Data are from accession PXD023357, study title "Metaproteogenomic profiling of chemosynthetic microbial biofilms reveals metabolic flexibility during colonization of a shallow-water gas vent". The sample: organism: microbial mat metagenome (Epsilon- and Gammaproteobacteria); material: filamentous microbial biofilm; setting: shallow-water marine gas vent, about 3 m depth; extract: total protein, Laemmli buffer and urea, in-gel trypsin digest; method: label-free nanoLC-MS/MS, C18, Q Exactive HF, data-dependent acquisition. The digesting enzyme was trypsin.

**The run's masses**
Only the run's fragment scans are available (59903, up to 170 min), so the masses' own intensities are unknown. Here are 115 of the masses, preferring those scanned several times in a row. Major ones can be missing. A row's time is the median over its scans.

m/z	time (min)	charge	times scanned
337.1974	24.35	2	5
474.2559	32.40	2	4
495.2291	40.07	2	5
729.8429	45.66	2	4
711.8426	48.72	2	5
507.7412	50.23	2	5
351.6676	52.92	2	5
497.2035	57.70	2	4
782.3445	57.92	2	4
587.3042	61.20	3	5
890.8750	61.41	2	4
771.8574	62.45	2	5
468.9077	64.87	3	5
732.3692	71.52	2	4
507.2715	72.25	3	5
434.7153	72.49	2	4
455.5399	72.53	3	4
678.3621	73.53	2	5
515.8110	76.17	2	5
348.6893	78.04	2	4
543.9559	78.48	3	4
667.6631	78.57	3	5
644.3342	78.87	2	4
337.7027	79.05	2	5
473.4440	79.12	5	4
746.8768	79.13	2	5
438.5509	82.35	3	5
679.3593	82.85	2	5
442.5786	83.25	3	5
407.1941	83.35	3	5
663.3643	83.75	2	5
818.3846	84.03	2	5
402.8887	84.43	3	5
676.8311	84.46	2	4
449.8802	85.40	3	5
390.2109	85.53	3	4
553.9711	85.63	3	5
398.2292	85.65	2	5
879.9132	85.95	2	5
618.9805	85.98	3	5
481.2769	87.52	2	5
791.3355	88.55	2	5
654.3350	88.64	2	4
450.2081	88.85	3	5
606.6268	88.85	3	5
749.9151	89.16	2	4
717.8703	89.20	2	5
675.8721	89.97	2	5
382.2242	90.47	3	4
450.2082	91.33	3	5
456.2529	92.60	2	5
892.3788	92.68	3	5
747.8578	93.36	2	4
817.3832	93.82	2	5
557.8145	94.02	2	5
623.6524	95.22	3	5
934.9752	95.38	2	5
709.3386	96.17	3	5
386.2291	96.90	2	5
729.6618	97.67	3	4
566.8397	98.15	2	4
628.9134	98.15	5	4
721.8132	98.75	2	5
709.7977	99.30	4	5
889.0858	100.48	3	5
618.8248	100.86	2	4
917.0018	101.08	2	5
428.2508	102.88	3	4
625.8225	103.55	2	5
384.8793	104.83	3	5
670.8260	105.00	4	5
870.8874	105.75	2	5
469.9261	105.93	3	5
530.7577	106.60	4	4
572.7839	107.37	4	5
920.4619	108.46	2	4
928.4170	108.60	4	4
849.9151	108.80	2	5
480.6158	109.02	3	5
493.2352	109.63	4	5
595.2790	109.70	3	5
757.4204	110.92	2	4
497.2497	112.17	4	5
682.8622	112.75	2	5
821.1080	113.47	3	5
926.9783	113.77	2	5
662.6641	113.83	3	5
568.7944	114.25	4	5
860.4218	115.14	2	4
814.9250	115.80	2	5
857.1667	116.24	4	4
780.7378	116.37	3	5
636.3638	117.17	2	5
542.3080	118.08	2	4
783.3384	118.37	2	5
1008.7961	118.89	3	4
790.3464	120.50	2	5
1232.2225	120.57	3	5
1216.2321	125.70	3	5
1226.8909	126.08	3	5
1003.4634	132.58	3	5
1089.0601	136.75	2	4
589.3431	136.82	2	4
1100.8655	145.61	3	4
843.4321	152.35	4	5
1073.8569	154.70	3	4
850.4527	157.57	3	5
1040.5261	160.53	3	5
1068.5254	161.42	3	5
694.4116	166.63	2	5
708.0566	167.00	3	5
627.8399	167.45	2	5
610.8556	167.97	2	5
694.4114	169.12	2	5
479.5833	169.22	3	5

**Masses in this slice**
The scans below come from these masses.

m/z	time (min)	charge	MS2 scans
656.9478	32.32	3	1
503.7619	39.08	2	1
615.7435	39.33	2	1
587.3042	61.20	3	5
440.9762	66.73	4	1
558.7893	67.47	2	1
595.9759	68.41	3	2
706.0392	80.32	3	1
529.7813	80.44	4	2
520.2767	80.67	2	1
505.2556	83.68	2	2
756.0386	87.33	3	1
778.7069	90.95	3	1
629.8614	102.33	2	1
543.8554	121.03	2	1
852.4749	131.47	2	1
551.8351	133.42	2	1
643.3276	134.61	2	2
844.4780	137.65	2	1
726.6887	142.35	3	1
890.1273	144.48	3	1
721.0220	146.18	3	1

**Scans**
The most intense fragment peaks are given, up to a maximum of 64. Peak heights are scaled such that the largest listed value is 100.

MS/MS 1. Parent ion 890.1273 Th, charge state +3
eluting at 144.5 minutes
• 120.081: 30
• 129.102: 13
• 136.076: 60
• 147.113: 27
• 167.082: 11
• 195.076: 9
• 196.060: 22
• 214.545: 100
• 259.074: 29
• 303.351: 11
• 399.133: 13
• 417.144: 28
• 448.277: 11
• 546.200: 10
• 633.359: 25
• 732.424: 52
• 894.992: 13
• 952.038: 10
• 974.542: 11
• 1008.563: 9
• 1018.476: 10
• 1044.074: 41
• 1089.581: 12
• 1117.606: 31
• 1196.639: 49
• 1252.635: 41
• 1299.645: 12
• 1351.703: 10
Best hit: EM[Oxidation]GTFANLRPAIVYDELVNASTLK
Posterior probability: 0.99
Peak identities: [(120.08, "imm(F)"), (129.10, "y1-H2O"), (136.08, "imm(Y)"), (147.11, "y1"), (259.07, "b2-H2O"), (417.14, "b4-H2O"), (448.28, "y4"), (633.36, "y6"), (732.42, "y7"), (894.99, "y16^2"), (974.54, "y9"), (1008.56, "y18^2"), (1018.48, "b9-H2O"), (1044.07, "y19^2"), (1089.58, "y10"), (1117.61, "y20^2"), (1196.64, "y22^2"), (1252.64, "y11"), (1299.65, "b12-H2O"), (1351.70, "y12")]

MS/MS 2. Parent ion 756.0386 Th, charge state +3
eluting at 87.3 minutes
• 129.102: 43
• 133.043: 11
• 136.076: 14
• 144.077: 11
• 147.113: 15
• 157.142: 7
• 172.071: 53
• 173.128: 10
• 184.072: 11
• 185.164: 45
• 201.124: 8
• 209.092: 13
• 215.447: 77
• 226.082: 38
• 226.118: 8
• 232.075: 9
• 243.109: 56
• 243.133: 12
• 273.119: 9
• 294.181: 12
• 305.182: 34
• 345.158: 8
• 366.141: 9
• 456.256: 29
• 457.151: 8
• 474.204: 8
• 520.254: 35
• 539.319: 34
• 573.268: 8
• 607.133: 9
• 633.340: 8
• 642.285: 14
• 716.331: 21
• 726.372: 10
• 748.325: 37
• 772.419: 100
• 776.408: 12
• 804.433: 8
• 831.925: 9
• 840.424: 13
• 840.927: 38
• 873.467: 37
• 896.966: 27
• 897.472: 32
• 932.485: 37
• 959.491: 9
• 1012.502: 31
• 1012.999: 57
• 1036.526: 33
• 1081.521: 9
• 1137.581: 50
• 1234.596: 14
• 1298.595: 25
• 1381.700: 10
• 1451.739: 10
Best hit: NGAC[Carbamidomethyl]AIEVADKTYTPQEISAK
Posterior probability: 0.99
Peak identities: [(129.10, "y1-H2O"), (133.04, "imm(C(cam))"), (136.08, "imm(Y)"), (144.08, "a2"), (147.11, "y1"), (172.07, "b2"), (201.12, "y2-NH3"), (226.08, "b3-NH3"), (226.12, "internal PQ"), (232.08, "internal AC[Carbamidomethyl]"), (243.11, "b3"), (243.13, "internal IE"), (305.18, "y3"), (345.16, "internal C[Carbamidomethyl]AI"), (457.15, "b5-NH3"), (474.20, "internal C[Carbamidomethyl]AIE"), (633.34, "y11^2"), (726.37, "y13^2"), (772.42, "y7"), (840.42, "y15^2"), (873.47, "y8"), (896.97, "y16^2"), (897.47, "y16^2 13C"), (932.49, "y17^2"), (1012.50, "y18^2"), (1013.00, "y18^2 13C"), (1036.53, "y9"), (1137.58, "y10"), (1451.74, "y13")]

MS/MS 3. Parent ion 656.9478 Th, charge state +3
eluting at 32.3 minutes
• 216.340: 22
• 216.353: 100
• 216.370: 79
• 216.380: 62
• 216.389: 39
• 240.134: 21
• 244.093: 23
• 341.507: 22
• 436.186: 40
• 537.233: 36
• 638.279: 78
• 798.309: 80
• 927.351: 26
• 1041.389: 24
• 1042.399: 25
Best hit: QKDLAEENNEC[Carbamidomethyl]TTC[Carbamidomethyl]EK
Posterior probability: 0.90
Peak identities: [(240.13, "b2-NH3"), (244.09, "internal EN"), (436.19, "y3"), (537.23, "y4"), (638.28, "y5"), (798.31, "y6"), (927.35, "y7"), (1041.39, "y8"), (1042.40, "y8 13C")]

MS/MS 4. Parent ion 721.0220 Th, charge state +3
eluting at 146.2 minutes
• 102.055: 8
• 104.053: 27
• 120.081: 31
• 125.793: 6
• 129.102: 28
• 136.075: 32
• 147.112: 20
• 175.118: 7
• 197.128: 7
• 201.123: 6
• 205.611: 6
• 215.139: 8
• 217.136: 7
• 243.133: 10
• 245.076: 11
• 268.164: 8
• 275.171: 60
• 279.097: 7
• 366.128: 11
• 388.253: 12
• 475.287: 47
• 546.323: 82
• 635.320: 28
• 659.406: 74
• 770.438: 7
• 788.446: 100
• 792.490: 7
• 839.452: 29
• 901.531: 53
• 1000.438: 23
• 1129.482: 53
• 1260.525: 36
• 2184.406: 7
Best hit: KMDFISYDEMLELASLGAK
Posterior probability: 0.99
Peak identities: [(102.06, "imm(E)"), (104.05, "imm(M)"), (120.08, "imm(F)"), (129.10, "y1-H2O"), (136.08, "imm(Y)"), (147.11, "y1"), (201.12, "y2-NH3"), (215.14, "internal LE-CO"), (243.13, "internal LE"), (245.08, "internal DE"), (275.17, "y3"), (279.10, "internal YD"), (366.13, "internal SYD"), (388.25, "y4"), (475.29, "y5"), (546.32, "y6"), (635.32, "b5"), (659.41, "y7"), (770.44, "y8-H2O"), (788.45, "y8"), (901.53, "y9"), (1000.44, "b8"), (1129.48, "b9"), (1260.53, "b10")]

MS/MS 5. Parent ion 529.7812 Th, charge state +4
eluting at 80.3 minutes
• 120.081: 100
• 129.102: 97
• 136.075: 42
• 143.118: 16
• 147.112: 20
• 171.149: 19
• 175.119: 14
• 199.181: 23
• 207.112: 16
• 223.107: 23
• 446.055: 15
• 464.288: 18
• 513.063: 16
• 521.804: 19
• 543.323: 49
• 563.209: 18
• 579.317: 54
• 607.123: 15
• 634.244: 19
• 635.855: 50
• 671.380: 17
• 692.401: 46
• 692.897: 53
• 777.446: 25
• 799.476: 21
Best hit: FDDNAAVIIDDKKQPIGTR
Posterior probability: 0.99
Peak identities: [(120.08, "imm(F)"), (175.12, "y1"), (464.29, "y8^2"), (521.80, "y9^2"), (543.32, "y5"), (563.21, "b5"), (579.32, "y10^2"), (634.24, "b6"), (635.86, "y11^2"), (671.38, "y6"), (692.40, "y12^2"), (692.90, "y12^2 13C"), (777.45, "y14^2"), (799.48, "y7")]

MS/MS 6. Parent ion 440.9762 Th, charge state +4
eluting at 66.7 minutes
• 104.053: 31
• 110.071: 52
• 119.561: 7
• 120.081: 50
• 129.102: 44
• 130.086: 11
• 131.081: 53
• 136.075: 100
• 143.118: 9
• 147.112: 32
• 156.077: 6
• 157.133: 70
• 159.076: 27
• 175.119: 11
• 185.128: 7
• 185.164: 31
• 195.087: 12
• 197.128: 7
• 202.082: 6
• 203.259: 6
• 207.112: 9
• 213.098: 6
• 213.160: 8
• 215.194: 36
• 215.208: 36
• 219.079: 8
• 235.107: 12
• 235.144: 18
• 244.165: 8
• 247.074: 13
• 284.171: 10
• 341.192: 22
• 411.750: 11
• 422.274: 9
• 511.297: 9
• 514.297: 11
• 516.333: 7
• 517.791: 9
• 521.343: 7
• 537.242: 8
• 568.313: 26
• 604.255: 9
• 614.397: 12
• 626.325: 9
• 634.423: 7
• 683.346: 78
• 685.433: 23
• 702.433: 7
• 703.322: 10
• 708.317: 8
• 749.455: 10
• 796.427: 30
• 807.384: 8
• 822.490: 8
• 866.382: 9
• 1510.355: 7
Best hit: SASDKN[Deamidated]VYVIGDAVGHK
Posterior probability: 0.95
Peak identities: [(110.07, "imm(H)"), (129.10, "y1-H2O"), (130.09, "y1-NH3"), (131.08, "a2"), (136.08, "imm(Y)"), (147.11, "y1"), (159.08, "b2"), (185.16, "internal VI-CO"), (195.09, "internal GH"), (213.16, "internal VI"), (284.17, "y2"), (341.19, "y3"), (511.30, "y5"), (604.26, "b6"), (626.33, "y6"), (683.35, "y7"), (703.32, "b7"), (796.43, "y8"), (866.38, "b8")]

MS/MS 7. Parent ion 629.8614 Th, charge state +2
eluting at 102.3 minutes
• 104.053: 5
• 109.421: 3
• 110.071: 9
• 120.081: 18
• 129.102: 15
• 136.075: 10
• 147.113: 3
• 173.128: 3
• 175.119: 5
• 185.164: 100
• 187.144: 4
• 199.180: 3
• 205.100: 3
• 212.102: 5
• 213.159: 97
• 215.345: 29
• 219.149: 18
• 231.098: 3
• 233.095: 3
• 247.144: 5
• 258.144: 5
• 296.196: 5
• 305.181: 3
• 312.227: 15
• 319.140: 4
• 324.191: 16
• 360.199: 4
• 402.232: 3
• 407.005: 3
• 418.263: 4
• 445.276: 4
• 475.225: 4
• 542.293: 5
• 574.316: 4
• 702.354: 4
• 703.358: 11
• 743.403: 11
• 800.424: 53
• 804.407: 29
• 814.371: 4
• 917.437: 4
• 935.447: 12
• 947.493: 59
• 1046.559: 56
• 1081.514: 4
Best hit: VIVFGNPNLGTK
Posterior probability: 0.99
Peak identities: [(120.08, "imm(F)"), (129.10, "y1-H2O"), (147.11, "y1"), (185.16, "a2"), (212.10, "internal NP"), (213.16, "b2"), (219.15, "internal VF-CO"), (247.14, "internal VF"), (305.18, "y3"), (312.23, "b3"), (319.14, "internal FGN"), (418.26, "y4"), (743.40, "y7"), (800.42, "y8"), (947.49, "y9"), (1046.56, "y10")]

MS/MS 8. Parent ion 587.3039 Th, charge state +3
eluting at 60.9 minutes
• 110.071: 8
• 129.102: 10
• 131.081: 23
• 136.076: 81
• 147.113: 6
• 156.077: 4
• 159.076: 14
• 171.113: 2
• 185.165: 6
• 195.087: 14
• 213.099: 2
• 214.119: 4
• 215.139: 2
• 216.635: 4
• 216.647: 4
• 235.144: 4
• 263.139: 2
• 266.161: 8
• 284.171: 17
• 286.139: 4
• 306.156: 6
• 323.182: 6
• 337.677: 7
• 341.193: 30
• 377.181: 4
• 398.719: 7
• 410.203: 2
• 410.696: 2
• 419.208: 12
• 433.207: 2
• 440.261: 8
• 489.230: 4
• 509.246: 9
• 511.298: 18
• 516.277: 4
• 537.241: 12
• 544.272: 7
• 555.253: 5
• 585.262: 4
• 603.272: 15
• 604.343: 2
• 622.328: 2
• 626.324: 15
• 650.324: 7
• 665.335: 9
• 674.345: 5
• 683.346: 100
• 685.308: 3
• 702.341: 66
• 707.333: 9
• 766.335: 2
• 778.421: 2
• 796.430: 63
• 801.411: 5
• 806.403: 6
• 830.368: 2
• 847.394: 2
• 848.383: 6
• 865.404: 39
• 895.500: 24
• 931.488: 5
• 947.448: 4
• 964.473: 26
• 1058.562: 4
Against scan 6, this peptide measures about 0.99 Da lighter. The peaks in common include that scan's b2, y1, y2, y3, y5, y6, y7 and y8. Moved by the same mass: that scan's b6 to 603.27, b7 to 702.34, b8 to 865.40.
Best hit: SASDKNVYVIGDAVGHK
Posterior probability: 0.99
Peak identities: [(110.07, "imm(H)"), (129.10, "y1-H2O"), (131.08, "a2"), (136.08, "imm(Y)"), (147.11, "y1"), (159.08, "b2"), (171.11, "internal IG"), (195.09, "internal GH"), (214.12, "internal NV"), (235.14, "internal VY-CO"), (263.14, "internal VY"), (266.16, "y2-H2O"), (284.17, "y2"), (286.14, "internal IGD"), (323.18, "y3-H2O"), (341.19, "y3"), (377.18, "internal NVY"), (398.72, "y8^2"), (433.21, "b8^2"), (440.26, "y4"), (489.23, "b5"), (511.30, "y5"), (585.26, "b6-H2O"), (603.27, "b6"), (626.32, "y6"), (665.34, "y7-H2O"), (674.35, "a7"), (683.35, "y7"), (685.31, "b7-NH3"), (702.34, "b7"), (778.42, "y8-H2O"), (796.43, "y8"), (801.41, "y15^2"), (847.39, "b8-H2O"), (848.38, "b8-NH3"), (865.40, "b8"), (895.50, "y9"), (947.45, "b9-NH3"), (964.47, "b9"), (1058.56, "y10")]

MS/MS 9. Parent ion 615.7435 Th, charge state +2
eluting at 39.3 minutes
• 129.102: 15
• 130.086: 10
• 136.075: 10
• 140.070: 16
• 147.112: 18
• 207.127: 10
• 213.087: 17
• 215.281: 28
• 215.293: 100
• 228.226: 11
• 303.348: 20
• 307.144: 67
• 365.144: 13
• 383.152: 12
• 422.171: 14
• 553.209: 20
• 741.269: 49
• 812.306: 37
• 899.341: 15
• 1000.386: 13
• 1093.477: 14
Best hit: ETTSAGMMDC[Carbamidomethyl]K
Posterior probability: 0.99
Peak identities: [(129.10, "y1-H2O"), (130.09, "y1-NH3"), (147.11, "y1"), (213.09, "b2-H2O"), (307.14, "y2"), (422.17, "y3"), (553.21, "y4"), (741.27, "y6"), (812.31, "y7"), (899.34, "y8"), (1000.39, "y9")]

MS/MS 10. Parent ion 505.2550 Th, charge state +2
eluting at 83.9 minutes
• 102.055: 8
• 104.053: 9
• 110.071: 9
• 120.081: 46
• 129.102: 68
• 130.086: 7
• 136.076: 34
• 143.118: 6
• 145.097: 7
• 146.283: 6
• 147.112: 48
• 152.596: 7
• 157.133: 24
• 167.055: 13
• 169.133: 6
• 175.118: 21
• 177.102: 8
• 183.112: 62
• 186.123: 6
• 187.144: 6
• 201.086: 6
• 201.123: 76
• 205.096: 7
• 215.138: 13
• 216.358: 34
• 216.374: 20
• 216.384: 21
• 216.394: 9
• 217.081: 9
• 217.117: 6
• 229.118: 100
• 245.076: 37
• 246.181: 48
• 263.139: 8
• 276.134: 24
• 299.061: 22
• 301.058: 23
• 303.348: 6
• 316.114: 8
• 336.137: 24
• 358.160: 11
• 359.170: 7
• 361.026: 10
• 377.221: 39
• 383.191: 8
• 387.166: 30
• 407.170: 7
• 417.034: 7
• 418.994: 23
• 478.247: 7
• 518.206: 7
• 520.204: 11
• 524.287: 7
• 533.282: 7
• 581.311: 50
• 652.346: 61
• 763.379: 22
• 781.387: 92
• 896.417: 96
Best hit: LDEAGFMVK
Posterior probability: 0.99
Peak identities: [(102.06, "imm(E)"), (104.05, "imm(M)"), (120.08, "imm(F)"), (129.10, "y1-H2O"), (130.09, "y1-NH3"), (147.11, "y1"), (177.10, "internal GF-CO"), (201.09, "internal EA"), (201.12, "a2"), (205.10, "internal GF"), (217.08, "internal DE-CO"), (229.12, "b2"), (245.08, "internal DE"), (246.18, "y2"), (276.13, "internal AGF"), (316.11, "internal DEA"), (336.14, "internal GFM"), (358.16, "b3"), (377.22, "y3"), (524.29, "y4"), (581.31, "y5"), (652.35, "y6"), (763.38, "y7-H2O"), (781.39, "y7"), (896.42, "y8")]

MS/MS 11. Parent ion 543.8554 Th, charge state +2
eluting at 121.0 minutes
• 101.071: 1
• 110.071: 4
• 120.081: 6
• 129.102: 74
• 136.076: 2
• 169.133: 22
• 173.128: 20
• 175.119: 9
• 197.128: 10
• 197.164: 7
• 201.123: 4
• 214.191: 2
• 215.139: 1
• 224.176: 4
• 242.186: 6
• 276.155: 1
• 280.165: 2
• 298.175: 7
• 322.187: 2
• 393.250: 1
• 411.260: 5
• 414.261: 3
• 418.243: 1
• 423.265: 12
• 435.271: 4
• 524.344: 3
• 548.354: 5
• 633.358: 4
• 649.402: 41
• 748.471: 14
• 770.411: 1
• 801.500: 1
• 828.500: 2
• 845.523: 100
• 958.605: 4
Best hit: KIPVTILFR
Posterior probability: 0.99
Peak identities: [(120.08, "imm(F)"), (169.13, "internal PV-CO"), (173.13, "internal VT-CO"), (175.12, "y1"), (197.13, "internal PV"), (201.12, "internal VT"), (214.19, "a2"), (215.14, "internal TI"), (224.18, "b2-H2O"), (242.19, "b2"), (280.17, "internal PVT-H2O"), (298.18, "internal PVT"), (322.19, "y2"), (411.26, "internal IPVT"), (414.26, "y7-H2O^2"), (418.24, "y3-NH3"), (423.27, "y7^2"), (435.27, "y3"), (524.34, "internal PVTIL"), (548.35, "y4"), (649.40, "y5"), (748.47, "y6"), (828.50, "y7-NH3"), (845.52, "y7"), (958.61, "y8")]

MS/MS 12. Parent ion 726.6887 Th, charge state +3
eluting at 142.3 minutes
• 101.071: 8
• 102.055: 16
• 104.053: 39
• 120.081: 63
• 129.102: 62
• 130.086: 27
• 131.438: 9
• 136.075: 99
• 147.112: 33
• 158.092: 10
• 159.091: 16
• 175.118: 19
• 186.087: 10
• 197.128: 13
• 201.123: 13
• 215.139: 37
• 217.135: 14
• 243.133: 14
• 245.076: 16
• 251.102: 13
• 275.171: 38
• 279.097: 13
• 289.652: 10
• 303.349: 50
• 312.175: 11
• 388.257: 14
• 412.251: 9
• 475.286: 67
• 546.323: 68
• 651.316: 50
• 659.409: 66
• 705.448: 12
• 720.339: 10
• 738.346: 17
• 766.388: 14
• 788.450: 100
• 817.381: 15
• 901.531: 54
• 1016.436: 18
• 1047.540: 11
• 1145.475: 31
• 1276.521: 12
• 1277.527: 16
Best hit: KM[Oxidation]DFISYDEMLELASLGAK at M+1
Posterior probability: 0.99
Peak identities: [(102.06, "imm(E)"), (104.05, "imm(M)"), (120.08, "imm(F)"), (129.10, "y1-H2O"), (130.09, "y1-NH3"), (136.08, "imm(Y)"), (147.11, "y1"), (201.12, "y2-NH3"), (215.14, "internal LE-CO"), (243.13, "internal LE"), (245.08, "internal DE"), (251.10, "internal SY"), (275.17, "y3"), (279.10, "internal YD"), (388.26, "y4"), (475.29, "y5"), (546.32, "y6"), (651.32, "b5"), (659.41, "y7"), (738.35, "b6"), (788.45, "y8"), (901.53, "y9"), (1016.44, "b8"), (1145.48, "b9"), (1276.52, "b10"), (1277.53, "b10 13C")]

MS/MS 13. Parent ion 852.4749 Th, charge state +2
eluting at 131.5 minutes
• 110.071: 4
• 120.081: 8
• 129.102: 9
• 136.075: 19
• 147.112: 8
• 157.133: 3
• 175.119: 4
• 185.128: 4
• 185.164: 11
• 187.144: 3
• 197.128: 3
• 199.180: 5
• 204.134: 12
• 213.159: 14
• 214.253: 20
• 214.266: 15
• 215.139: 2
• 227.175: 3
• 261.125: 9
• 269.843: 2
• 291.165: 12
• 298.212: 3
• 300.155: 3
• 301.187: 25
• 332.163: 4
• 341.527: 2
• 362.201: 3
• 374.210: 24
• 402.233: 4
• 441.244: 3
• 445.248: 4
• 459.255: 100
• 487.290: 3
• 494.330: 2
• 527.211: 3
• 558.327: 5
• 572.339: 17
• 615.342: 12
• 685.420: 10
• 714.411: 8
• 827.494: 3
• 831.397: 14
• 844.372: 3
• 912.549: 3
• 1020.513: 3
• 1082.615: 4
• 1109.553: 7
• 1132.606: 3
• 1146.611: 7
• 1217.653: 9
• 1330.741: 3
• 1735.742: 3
Best hit: ILM[Oxidation]LASM[Oxidation]NILLPASGK
Posterior probability: 0.99
Peak identities: [(129.10, "y1-H2O"), (147.11, "y1"), (157.13, "internal LA-CO"), (185.13, "internal LA"), (199.18, "a2"), (204.13, "y2"), (227.18, "b2"), (261.13, "internal LM[Oxidation]"), (291.17, "y3"), (332.16, "internal M[Oxidation]LA"), (362.20, "y4"), (374.21, "b3"), (441.24, "y5-H2O"), (445.25, "internal LM[Oxidation]LA"), (459.26, "y5"), (487.29, "b4"), (494.33, "b5-CH4SO"), (558.33, "b5"), (572.34, "y6"), (685.42, "y7"), (912.55, "y9"), (1082.62, "y11-CH4SO"), (1132.61, "b10"), (1146.61, "y11"), (1217.65, "y12"), (1330.74, "y13")]

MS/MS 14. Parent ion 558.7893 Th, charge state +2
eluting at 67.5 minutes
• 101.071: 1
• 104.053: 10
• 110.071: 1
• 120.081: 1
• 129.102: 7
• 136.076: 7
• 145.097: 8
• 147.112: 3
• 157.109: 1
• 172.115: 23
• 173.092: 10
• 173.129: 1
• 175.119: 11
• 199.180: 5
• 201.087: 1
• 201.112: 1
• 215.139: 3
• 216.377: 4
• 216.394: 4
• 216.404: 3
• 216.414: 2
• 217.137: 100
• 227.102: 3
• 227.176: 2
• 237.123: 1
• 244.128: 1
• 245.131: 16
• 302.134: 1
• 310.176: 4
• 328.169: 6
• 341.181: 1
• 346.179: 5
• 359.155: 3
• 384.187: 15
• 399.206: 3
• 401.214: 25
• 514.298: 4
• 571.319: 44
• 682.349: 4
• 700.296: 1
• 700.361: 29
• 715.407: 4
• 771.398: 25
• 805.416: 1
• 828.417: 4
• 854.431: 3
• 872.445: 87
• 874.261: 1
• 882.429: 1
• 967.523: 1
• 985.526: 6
Best hit: MITAEGIPER
Posterior probability: 0.99
Peak identities: [(104.05, "imm(M)"), (145.10, "internal TA-CO"), (157.11, "y1-H2O"), (173.09, "internal TA"), (175.12, "y1"), (201.09, "internal AE"), (215.14, "internal IT"), (217.14, "a2"), (227.10, "internal PE"), (245.13, "b2"), (302.13, "internal TAE"), (328.17, "b3-H2O"), (346.18, "b3"), (359.16, "internal TAEG"), (384.19, "y3-NH3"), (399.21, "b4-H2O"), (401.21, "y3"), (514.30, "y4"), (571.32, "y5"), (682.35, "y6-H2O"), (700.36, "y6"), (771.40, "y7"), (854.43, "y8-H2O"), (872.45, "y8"), (967.52, "y9-H2O"), (985.53, "y9")]

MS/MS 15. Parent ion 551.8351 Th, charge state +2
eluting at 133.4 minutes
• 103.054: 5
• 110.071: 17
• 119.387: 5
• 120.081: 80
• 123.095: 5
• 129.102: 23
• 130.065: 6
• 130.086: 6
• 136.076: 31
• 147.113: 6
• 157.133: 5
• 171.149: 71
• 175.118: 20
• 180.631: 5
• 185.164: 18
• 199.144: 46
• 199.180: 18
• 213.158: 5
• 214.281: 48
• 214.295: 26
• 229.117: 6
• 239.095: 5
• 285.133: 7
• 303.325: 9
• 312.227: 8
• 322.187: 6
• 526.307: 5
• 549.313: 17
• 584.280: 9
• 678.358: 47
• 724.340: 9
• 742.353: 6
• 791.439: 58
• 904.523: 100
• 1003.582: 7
Best hit: VVLLEQVFR
Posterior probability: 0.99
Peak identities: [(120.08, "imm(F)"), (171.15, "a2"), (175.12, "y1"), (185.16, "internal VL-CO"), (199.14, "b2"), (213.16, "internal VL"), (312.23, "b3"), (322.19, "y2"), (549.31, "y4"), (678.36, "y5"), (791.44, "y6"), (904.52, "y7"), (1003.58, "y8")]

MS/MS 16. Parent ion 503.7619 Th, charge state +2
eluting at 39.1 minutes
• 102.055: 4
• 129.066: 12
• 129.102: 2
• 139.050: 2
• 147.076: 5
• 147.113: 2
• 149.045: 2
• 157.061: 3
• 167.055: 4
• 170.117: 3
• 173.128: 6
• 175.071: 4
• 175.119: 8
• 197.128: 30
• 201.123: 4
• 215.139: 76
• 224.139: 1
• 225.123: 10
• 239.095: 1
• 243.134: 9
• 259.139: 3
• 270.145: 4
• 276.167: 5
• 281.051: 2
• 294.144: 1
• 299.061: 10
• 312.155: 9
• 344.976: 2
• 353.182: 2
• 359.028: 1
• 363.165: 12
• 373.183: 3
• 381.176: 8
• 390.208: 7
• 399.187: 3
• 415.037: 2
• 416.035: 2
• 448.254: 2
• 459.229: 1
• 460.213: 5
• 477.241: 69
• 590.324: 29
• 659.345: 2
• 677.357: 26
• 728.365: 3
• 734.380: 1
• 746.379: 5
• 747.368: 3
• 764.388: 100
Best hit: EISSISNTR
Posterior probability: 0.99
Peak identities: [(102.06, "a1"), (147.08, "internal SS-CO"), (157.06, "internal SS-H2O"), (173.13, "internal IS-CO"), (175.07, "internal SS"), (175.12, "y1"), (201.12, "internal IS"), (215.14, "a2"), (225.12, "b2-H2O"), (243.13, "b2"), (259.14, "y2-NH3"), (276.17, "y2"), (312.16, "b3-H2O"), (373.18, "y3-NH3"), (390.21, "y3"), (399.19, "b4-H2O"), (459.23, "y4-H2O"), (460.21, "y4-NH3"), (477.24, "y4"), (590.32, "y5"), (659.35, "y6-H2O"), (677.36, "y6"), (746.38, "y7-H2O"), (747.37, "y7-NH3"), (764.39, "y7")]

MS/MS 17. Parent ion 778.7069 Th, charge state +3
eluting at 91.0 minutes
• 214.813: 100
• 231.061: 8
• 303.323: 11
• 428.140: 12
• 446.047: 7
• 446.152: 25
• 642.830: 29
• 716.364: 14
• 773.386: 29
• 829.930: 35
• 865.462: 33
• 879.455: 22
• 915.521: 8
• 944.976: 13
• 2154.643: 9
Best hit: DDNTMVINFGPQHPSAHGQLR
Posterior probability: 0.90
Peak identities: [(231.06, "b2"), (428.14, "b4-H2O"), (446.15, "b4"), (642.83, "y12^2"), (716.36, "y13^2"), (773.39, "y14^2"), (829.93, "y15^2"), (865.46, "y8"), (879.46, "y16^2"), (944.98, "y17^2")]

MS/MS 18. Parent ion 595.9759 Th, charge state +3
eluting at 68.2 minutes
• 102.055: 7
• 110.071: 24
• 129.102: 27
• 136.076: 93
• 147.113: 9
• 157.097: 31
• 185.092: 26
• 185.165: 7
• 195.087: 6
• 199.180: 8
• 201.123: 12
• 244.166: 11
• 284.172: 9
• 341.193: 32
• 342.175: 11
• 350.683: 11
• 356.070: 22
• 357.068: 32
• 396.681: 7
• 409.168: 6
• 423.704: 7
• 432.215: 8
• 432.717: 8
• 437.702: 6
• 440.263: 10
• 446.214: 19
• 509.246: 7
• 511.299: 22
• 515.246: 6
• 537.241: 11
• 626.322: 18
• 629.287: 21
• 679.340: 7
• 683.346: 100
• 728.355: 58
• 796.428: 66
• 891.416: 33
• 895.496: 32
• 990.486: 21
Relative to scan 8, the neutral mass is about 26.02 Da heavier. Recurring here: that scan's y2, y3, y4, y5, y6, y7, y8 and y9. Shifted by that mass: scan 8's b2 to 185.09, b5 to 515.25, b6 to 629.29, b7 to 728.36, b8 to 891.42.
Best hit: [Delta:H(2)C(2)]-SASDKNVYVIGDAVGHK
Posterior probability: 0.85
Peak identities: [(110.07, "imm(H)"), (129.10, "y1-H2O"), (136.08, "imm(Y)"), (147.11, "y1"), (157.10, "a2"), (185.09, "b2"), (195.09, "internal GH"), (284.17, "y2"), (341.19, "y3"), (342.18, "y7^2"), (437.70, "b8-NH3^2"), (440.26, "y4"), (446.21, "b8^2"), (511.30, "y5"), (515.25, "b5"), (626.32, "y6"), (629.29, "b6"), (683.35, "y7"), (728.36, "b7"), (796.43, "y8"), (891.42, "b8"), (895.50, "y9"), (990.49, "b9")]

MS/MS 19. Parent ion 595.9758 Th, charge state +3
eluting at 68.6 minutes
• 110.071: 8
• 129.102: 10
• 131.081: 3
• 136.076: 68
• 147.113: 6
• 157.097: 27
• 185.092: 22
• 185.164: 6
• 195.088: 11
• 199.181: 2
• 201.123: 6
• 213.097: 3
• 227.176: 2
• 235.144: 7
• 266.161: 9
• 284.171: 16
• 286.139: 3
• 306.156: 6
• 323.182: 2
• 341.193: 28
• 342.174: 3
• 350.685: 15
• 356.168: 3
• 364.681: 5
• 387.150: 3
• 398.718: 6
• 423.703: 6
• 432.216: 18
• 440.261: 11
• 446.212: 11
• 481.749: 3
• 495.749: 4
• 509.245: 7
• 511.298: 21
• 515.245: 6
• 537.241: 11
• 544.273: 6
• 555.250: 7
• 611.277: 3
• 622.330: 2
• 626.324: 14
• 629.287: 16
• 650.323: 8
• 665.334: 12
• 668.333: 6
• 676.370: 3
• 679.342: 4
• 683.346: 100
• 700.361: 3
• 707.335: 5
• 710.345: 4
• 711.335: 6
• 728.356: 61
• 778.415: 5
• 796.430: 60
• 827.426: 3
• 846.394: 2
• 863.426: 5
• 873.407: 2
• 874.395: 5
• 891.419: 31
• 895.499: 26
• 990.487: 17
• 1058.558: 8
The same precursor as scan 18 and at about the same time. Recurring here: that scan's y3, y4, y5, y6, y7, y7^2, y8 and y9.
Best hit: [Delta:H(2)C(2)]-SASDKNVYVIGDAVGHK
Posterior probability: 0.85
Peak identities: [(110.07, "imm(H)"), (129.10, "y1-H2O"), (136.08, "imm(Y)"), (147.11, "y1"), (157.10, "a2"), (185.09, "b2"), (195.09, "internal GH"), (266.16, "y2-H2O"), (284.17, "y2"), (286.14, "internal IGD"), (323.18, "y3-H2O"), (341.19, "y3"), (342.17, "y7^2"), (356.17, "b7-NH3^2"), (364.68, "b7^2"), (387.15, "b4"), (398.72, "y8^2"), (440.26, "y4"), (446.21, "b8^2"), (495.75, "b9^2"), (511.30, "y5"), (515.25, "b5"), (611.28, "b6-H2O"), (626.32, "y6"), (629.29, "b6"), (665.33, "y7-H2O"), (683.35, "y7"), (700.36, "a7"), (710.35, "b7-H2O"), (711.34, "b7-NH3"), (728.36, "b7"), (778.42, "y8-H2O"), (796.43, "y8"), (863.43, "a8"), (873.41, "b8-H2O"), (874.40, "b8-NH3"), (891.42, "b8"), (895.50, "y9"), (990.49, "b9"), (1058.56, "y10")]

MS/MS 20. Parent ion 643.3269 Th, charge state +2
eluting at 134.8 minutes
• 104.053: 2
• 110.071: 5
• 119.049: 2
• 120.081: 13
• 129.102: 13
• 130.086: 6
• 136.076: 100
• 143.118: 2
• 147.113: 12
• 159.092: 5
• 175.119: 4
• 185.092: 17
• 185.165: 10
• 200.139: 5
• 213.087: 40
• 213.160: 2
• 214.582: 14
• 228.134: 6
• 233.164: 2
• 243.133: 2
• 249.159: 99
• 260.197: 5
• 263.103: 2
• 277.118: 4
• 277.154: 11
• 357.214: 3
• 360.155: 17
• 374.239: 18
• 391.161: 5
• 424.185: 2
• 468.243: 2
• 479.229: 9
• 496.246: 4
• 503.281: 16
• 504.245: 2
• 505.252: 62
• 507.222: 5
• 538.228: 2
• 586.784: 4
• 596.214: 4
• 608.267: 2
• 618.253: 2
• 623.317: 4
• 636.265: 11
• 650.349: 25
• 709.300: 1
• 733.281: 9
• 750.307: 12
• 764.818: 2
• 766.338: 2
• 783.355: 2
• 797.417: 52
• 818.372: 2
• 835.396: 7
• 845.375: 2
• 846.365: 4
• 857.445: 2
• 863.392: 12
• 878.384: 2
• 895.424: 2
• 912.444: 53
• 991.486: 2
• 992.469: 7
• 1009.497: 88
Best hit: IYPDFFENLK
Posterior probability: 0.99
Peak identities: [(120.08, "imm(F)"), (129.10, "y1-H2O"), (130.09, "y1-NH3"), (136.08, "imm(Y)"), (147.11, "y1"), (185.09, "internal PD-CO"), (200.14, "internal NL-CO"), (213.09, "internal PD"), (228.13, "internal NL"), (249.16, "a2"), (260.20, "y2"), (263.10, "internal DF"), (277.12, "internal FE"), (277.15, "b2"), (357.21, "y3-NH3"), (360.16, "internal PDF"), (374.24, "y3"), (391.16, "internal FEN"), (424.19, "internal FFE"), (496.25, "y8-H2O^2"), (503.28, "y4"), (504.25, "internal FENL"), (505.25, "y8^2"), (507.22, "internal PDFF"), (538.23, "internal FFEN"), (586.78, "y9^2"), (636.27, "internal PDFFE"), (650.35, "y5"), (750.31, "internal PDFFEN"), (797.42, "y6"), (895.42, "y7-NH3"), (912.44, "y7"), (991.49, "y8-H2O"), (992.47, "y8-NH3"), (1009.50, "y8")]

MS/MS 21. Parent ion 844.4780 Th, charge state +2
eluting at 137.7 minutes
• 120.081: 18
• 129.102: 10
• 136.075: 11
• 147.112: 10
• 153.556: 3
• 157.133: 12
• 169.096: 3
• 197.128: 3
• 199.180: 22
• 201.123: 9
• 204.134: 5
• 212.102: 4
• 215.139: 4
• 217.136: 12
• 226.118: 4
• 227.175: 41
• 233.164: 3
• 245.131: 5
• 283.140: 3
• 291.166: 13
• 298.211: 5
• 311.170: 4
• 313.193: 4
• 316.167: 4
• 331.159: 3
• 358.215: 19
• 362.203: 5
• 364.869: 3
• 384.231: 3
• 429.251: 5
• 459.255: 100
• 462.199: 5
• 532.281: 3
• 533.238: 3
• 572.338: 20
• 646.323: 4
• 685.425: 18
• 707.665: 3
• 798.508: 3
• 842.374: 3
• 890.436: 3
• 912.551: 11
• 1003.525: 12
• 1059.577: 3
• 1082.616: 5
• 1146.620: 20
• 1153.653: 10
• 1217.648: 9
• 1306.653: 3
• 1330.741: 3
Against scan 13, this peptide measures about 15.99 Da lighter. Shared peaks include that scan's y4, y5, y6, y7, y9, y11, y12 and y13. Moved by the same mass: scan 13's b3 to 358.22.
Best hit: ILMLASM[Oxidation]NILLPASGK
Posterior probability: 0.99
Peak identities: [(129.10, "y1-H2O"), (147.11, "y1"), (169.10, "internal PA"), (199.18, "a2"), (204.13, "y2"), (217.14, "internal LM-CO"), (227.18, "b2"), (245.13, "internal LM"), (291.17, "y3"), (316.17, "internal MLA"), (358.22, "b3"), (362.20, "y4"), (429.25, "internal LMLA"), (459.26, "y5"), (462.20, "internal SM[Oxidation]NI"), (572.34, "y6"), (685.43, "y7"), (798.51, "y8"), (890.44, "b8"), (912.55, "y9"), (1003.53, "b9"), (1059.58, "y10"), (1082.62, "y11-CH4SO"), (1146.62, "y11"), (1153.65, "y12-CH4SO"), (1217.65, "y12"), (1330.74, "y13")]

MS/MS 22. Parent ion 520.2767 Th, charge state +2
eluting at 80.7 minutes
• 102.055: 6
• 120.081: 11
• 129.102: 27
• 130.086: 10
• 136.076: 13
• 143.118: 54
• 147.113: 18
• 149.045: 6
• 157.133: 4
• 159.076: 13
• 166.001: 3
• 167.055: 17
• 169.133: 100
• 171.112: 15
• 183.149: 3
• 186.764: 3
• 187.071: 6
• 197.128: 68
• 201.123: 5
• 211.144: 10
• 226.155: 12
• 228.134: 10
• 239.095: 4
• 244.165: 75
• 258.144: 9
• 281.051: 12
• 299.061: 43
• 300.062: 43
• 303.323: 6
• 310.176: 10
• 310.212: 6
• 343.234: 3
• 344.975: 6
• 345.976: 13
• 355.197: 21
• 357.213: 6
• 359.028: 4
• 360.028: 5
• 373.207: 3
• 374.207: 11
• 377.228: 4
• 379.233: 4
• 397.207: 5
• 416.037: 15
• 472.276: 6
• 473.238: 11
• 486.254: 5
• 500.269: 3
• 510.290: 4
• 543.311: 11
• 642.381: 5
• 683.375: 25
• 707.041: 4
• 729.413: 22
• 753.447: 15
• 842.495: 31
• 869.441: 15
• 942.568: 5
Best hit: GLGEPLYYK
Posterior probability: 0.85
Peak identities: [(102.06, "imm(E)"), (129.10, "y1-H2O"), (130.09, "y1-NH3"), (136.08, "imm(Y)"), (143.12, "a2"), (147.11, "y1"), (171.11, "b2"), (228.13, "b3"), (310.18, "y2"), (374.21, "internal PLY"), (397.21, "internal LGEP"), (473.24, "y3"), (683.38, "y5"), (869.44, "y7")]

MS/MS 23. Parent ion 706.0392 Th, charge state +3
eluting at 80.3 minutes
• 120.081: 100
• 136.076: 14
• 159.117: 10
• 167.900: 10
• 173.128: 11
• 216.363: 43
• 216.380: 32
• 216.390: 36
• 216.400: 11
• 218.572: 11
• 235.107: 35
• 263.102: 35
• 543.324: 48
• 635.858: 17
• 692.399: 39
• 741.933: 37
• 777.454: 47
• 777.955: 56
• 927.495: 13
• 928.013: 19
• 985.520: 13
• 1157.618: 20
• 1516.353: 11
Same neutral mass as scan 5, in a different charge state and at about the same time. Recurring here: that scan's y5, y11^2, y12^2 and y14^2.
Best hit: FDDNAAVIIDDKKQPIGTR
Posterior probability: 0.90
Peak identities: [(120.08, "imm(F)"), (235.11, "a2"), (263.10, "b2"), (543.32, "y5"), (635.86, "y11^2"), (692.40, "y12^2"), (741.93, "y13^2"), (777.45, "y14^2"), (777.96, "y14^2 13C"), (1157.62, "y10")]

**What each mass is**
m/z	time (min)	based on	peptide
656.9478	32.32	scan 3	QKDLAEENNEC[Carbamidomethyl]TTC[Carbamidomethyl]EK
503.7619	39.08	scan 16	EISSISNTR
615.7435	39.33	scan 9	ETTSAGMMDC[Carbamidomethyl]K
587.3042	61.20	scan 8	SASDKNVYVIGDAVGHK
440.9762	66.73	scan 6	SASDKN[Deamidated]VYVIGDAVGHK
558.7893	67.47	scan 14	MITAEGIPER
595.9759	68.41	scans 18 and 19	[Delta:H(2)C(2)]-SASDKNVYVIGDAVGHK
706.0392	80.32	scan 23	FDDNAAVIIDDKKQPIGTR
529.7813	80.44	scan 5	FDDNAAVIIDDKKQPIGTR
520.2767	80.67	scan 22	GLGEPLYYK
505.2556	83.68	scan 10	LDEAGFMVK
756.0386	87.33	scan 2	NGAC[Carbamidomethyl]AIEVADKTYTPQEISAK
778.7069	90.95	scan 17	DDNTMVINFGPQHPSAHGQLR
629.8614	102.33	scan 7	VIVFGNPNLGTK
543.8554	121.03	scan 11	KIPVTILFR
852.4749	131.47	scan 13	ILM[Oxidation]LASM[Oxidation]NILLPASGK
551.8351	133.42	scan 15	VVLLEQVFR
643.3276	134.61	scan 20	IYPDFFENLK
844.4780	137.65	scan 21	ILMLASM[Oxidation]NILLPASGK
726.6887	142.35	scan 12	KM[Oxidation]DFISYDEMLELASLGAK at M+1
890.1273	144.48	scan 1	EM[Oxidation]GTFANLRPAIVYDELVNASTLK
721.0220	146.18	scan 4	KMDFISYDEMLELASLGAK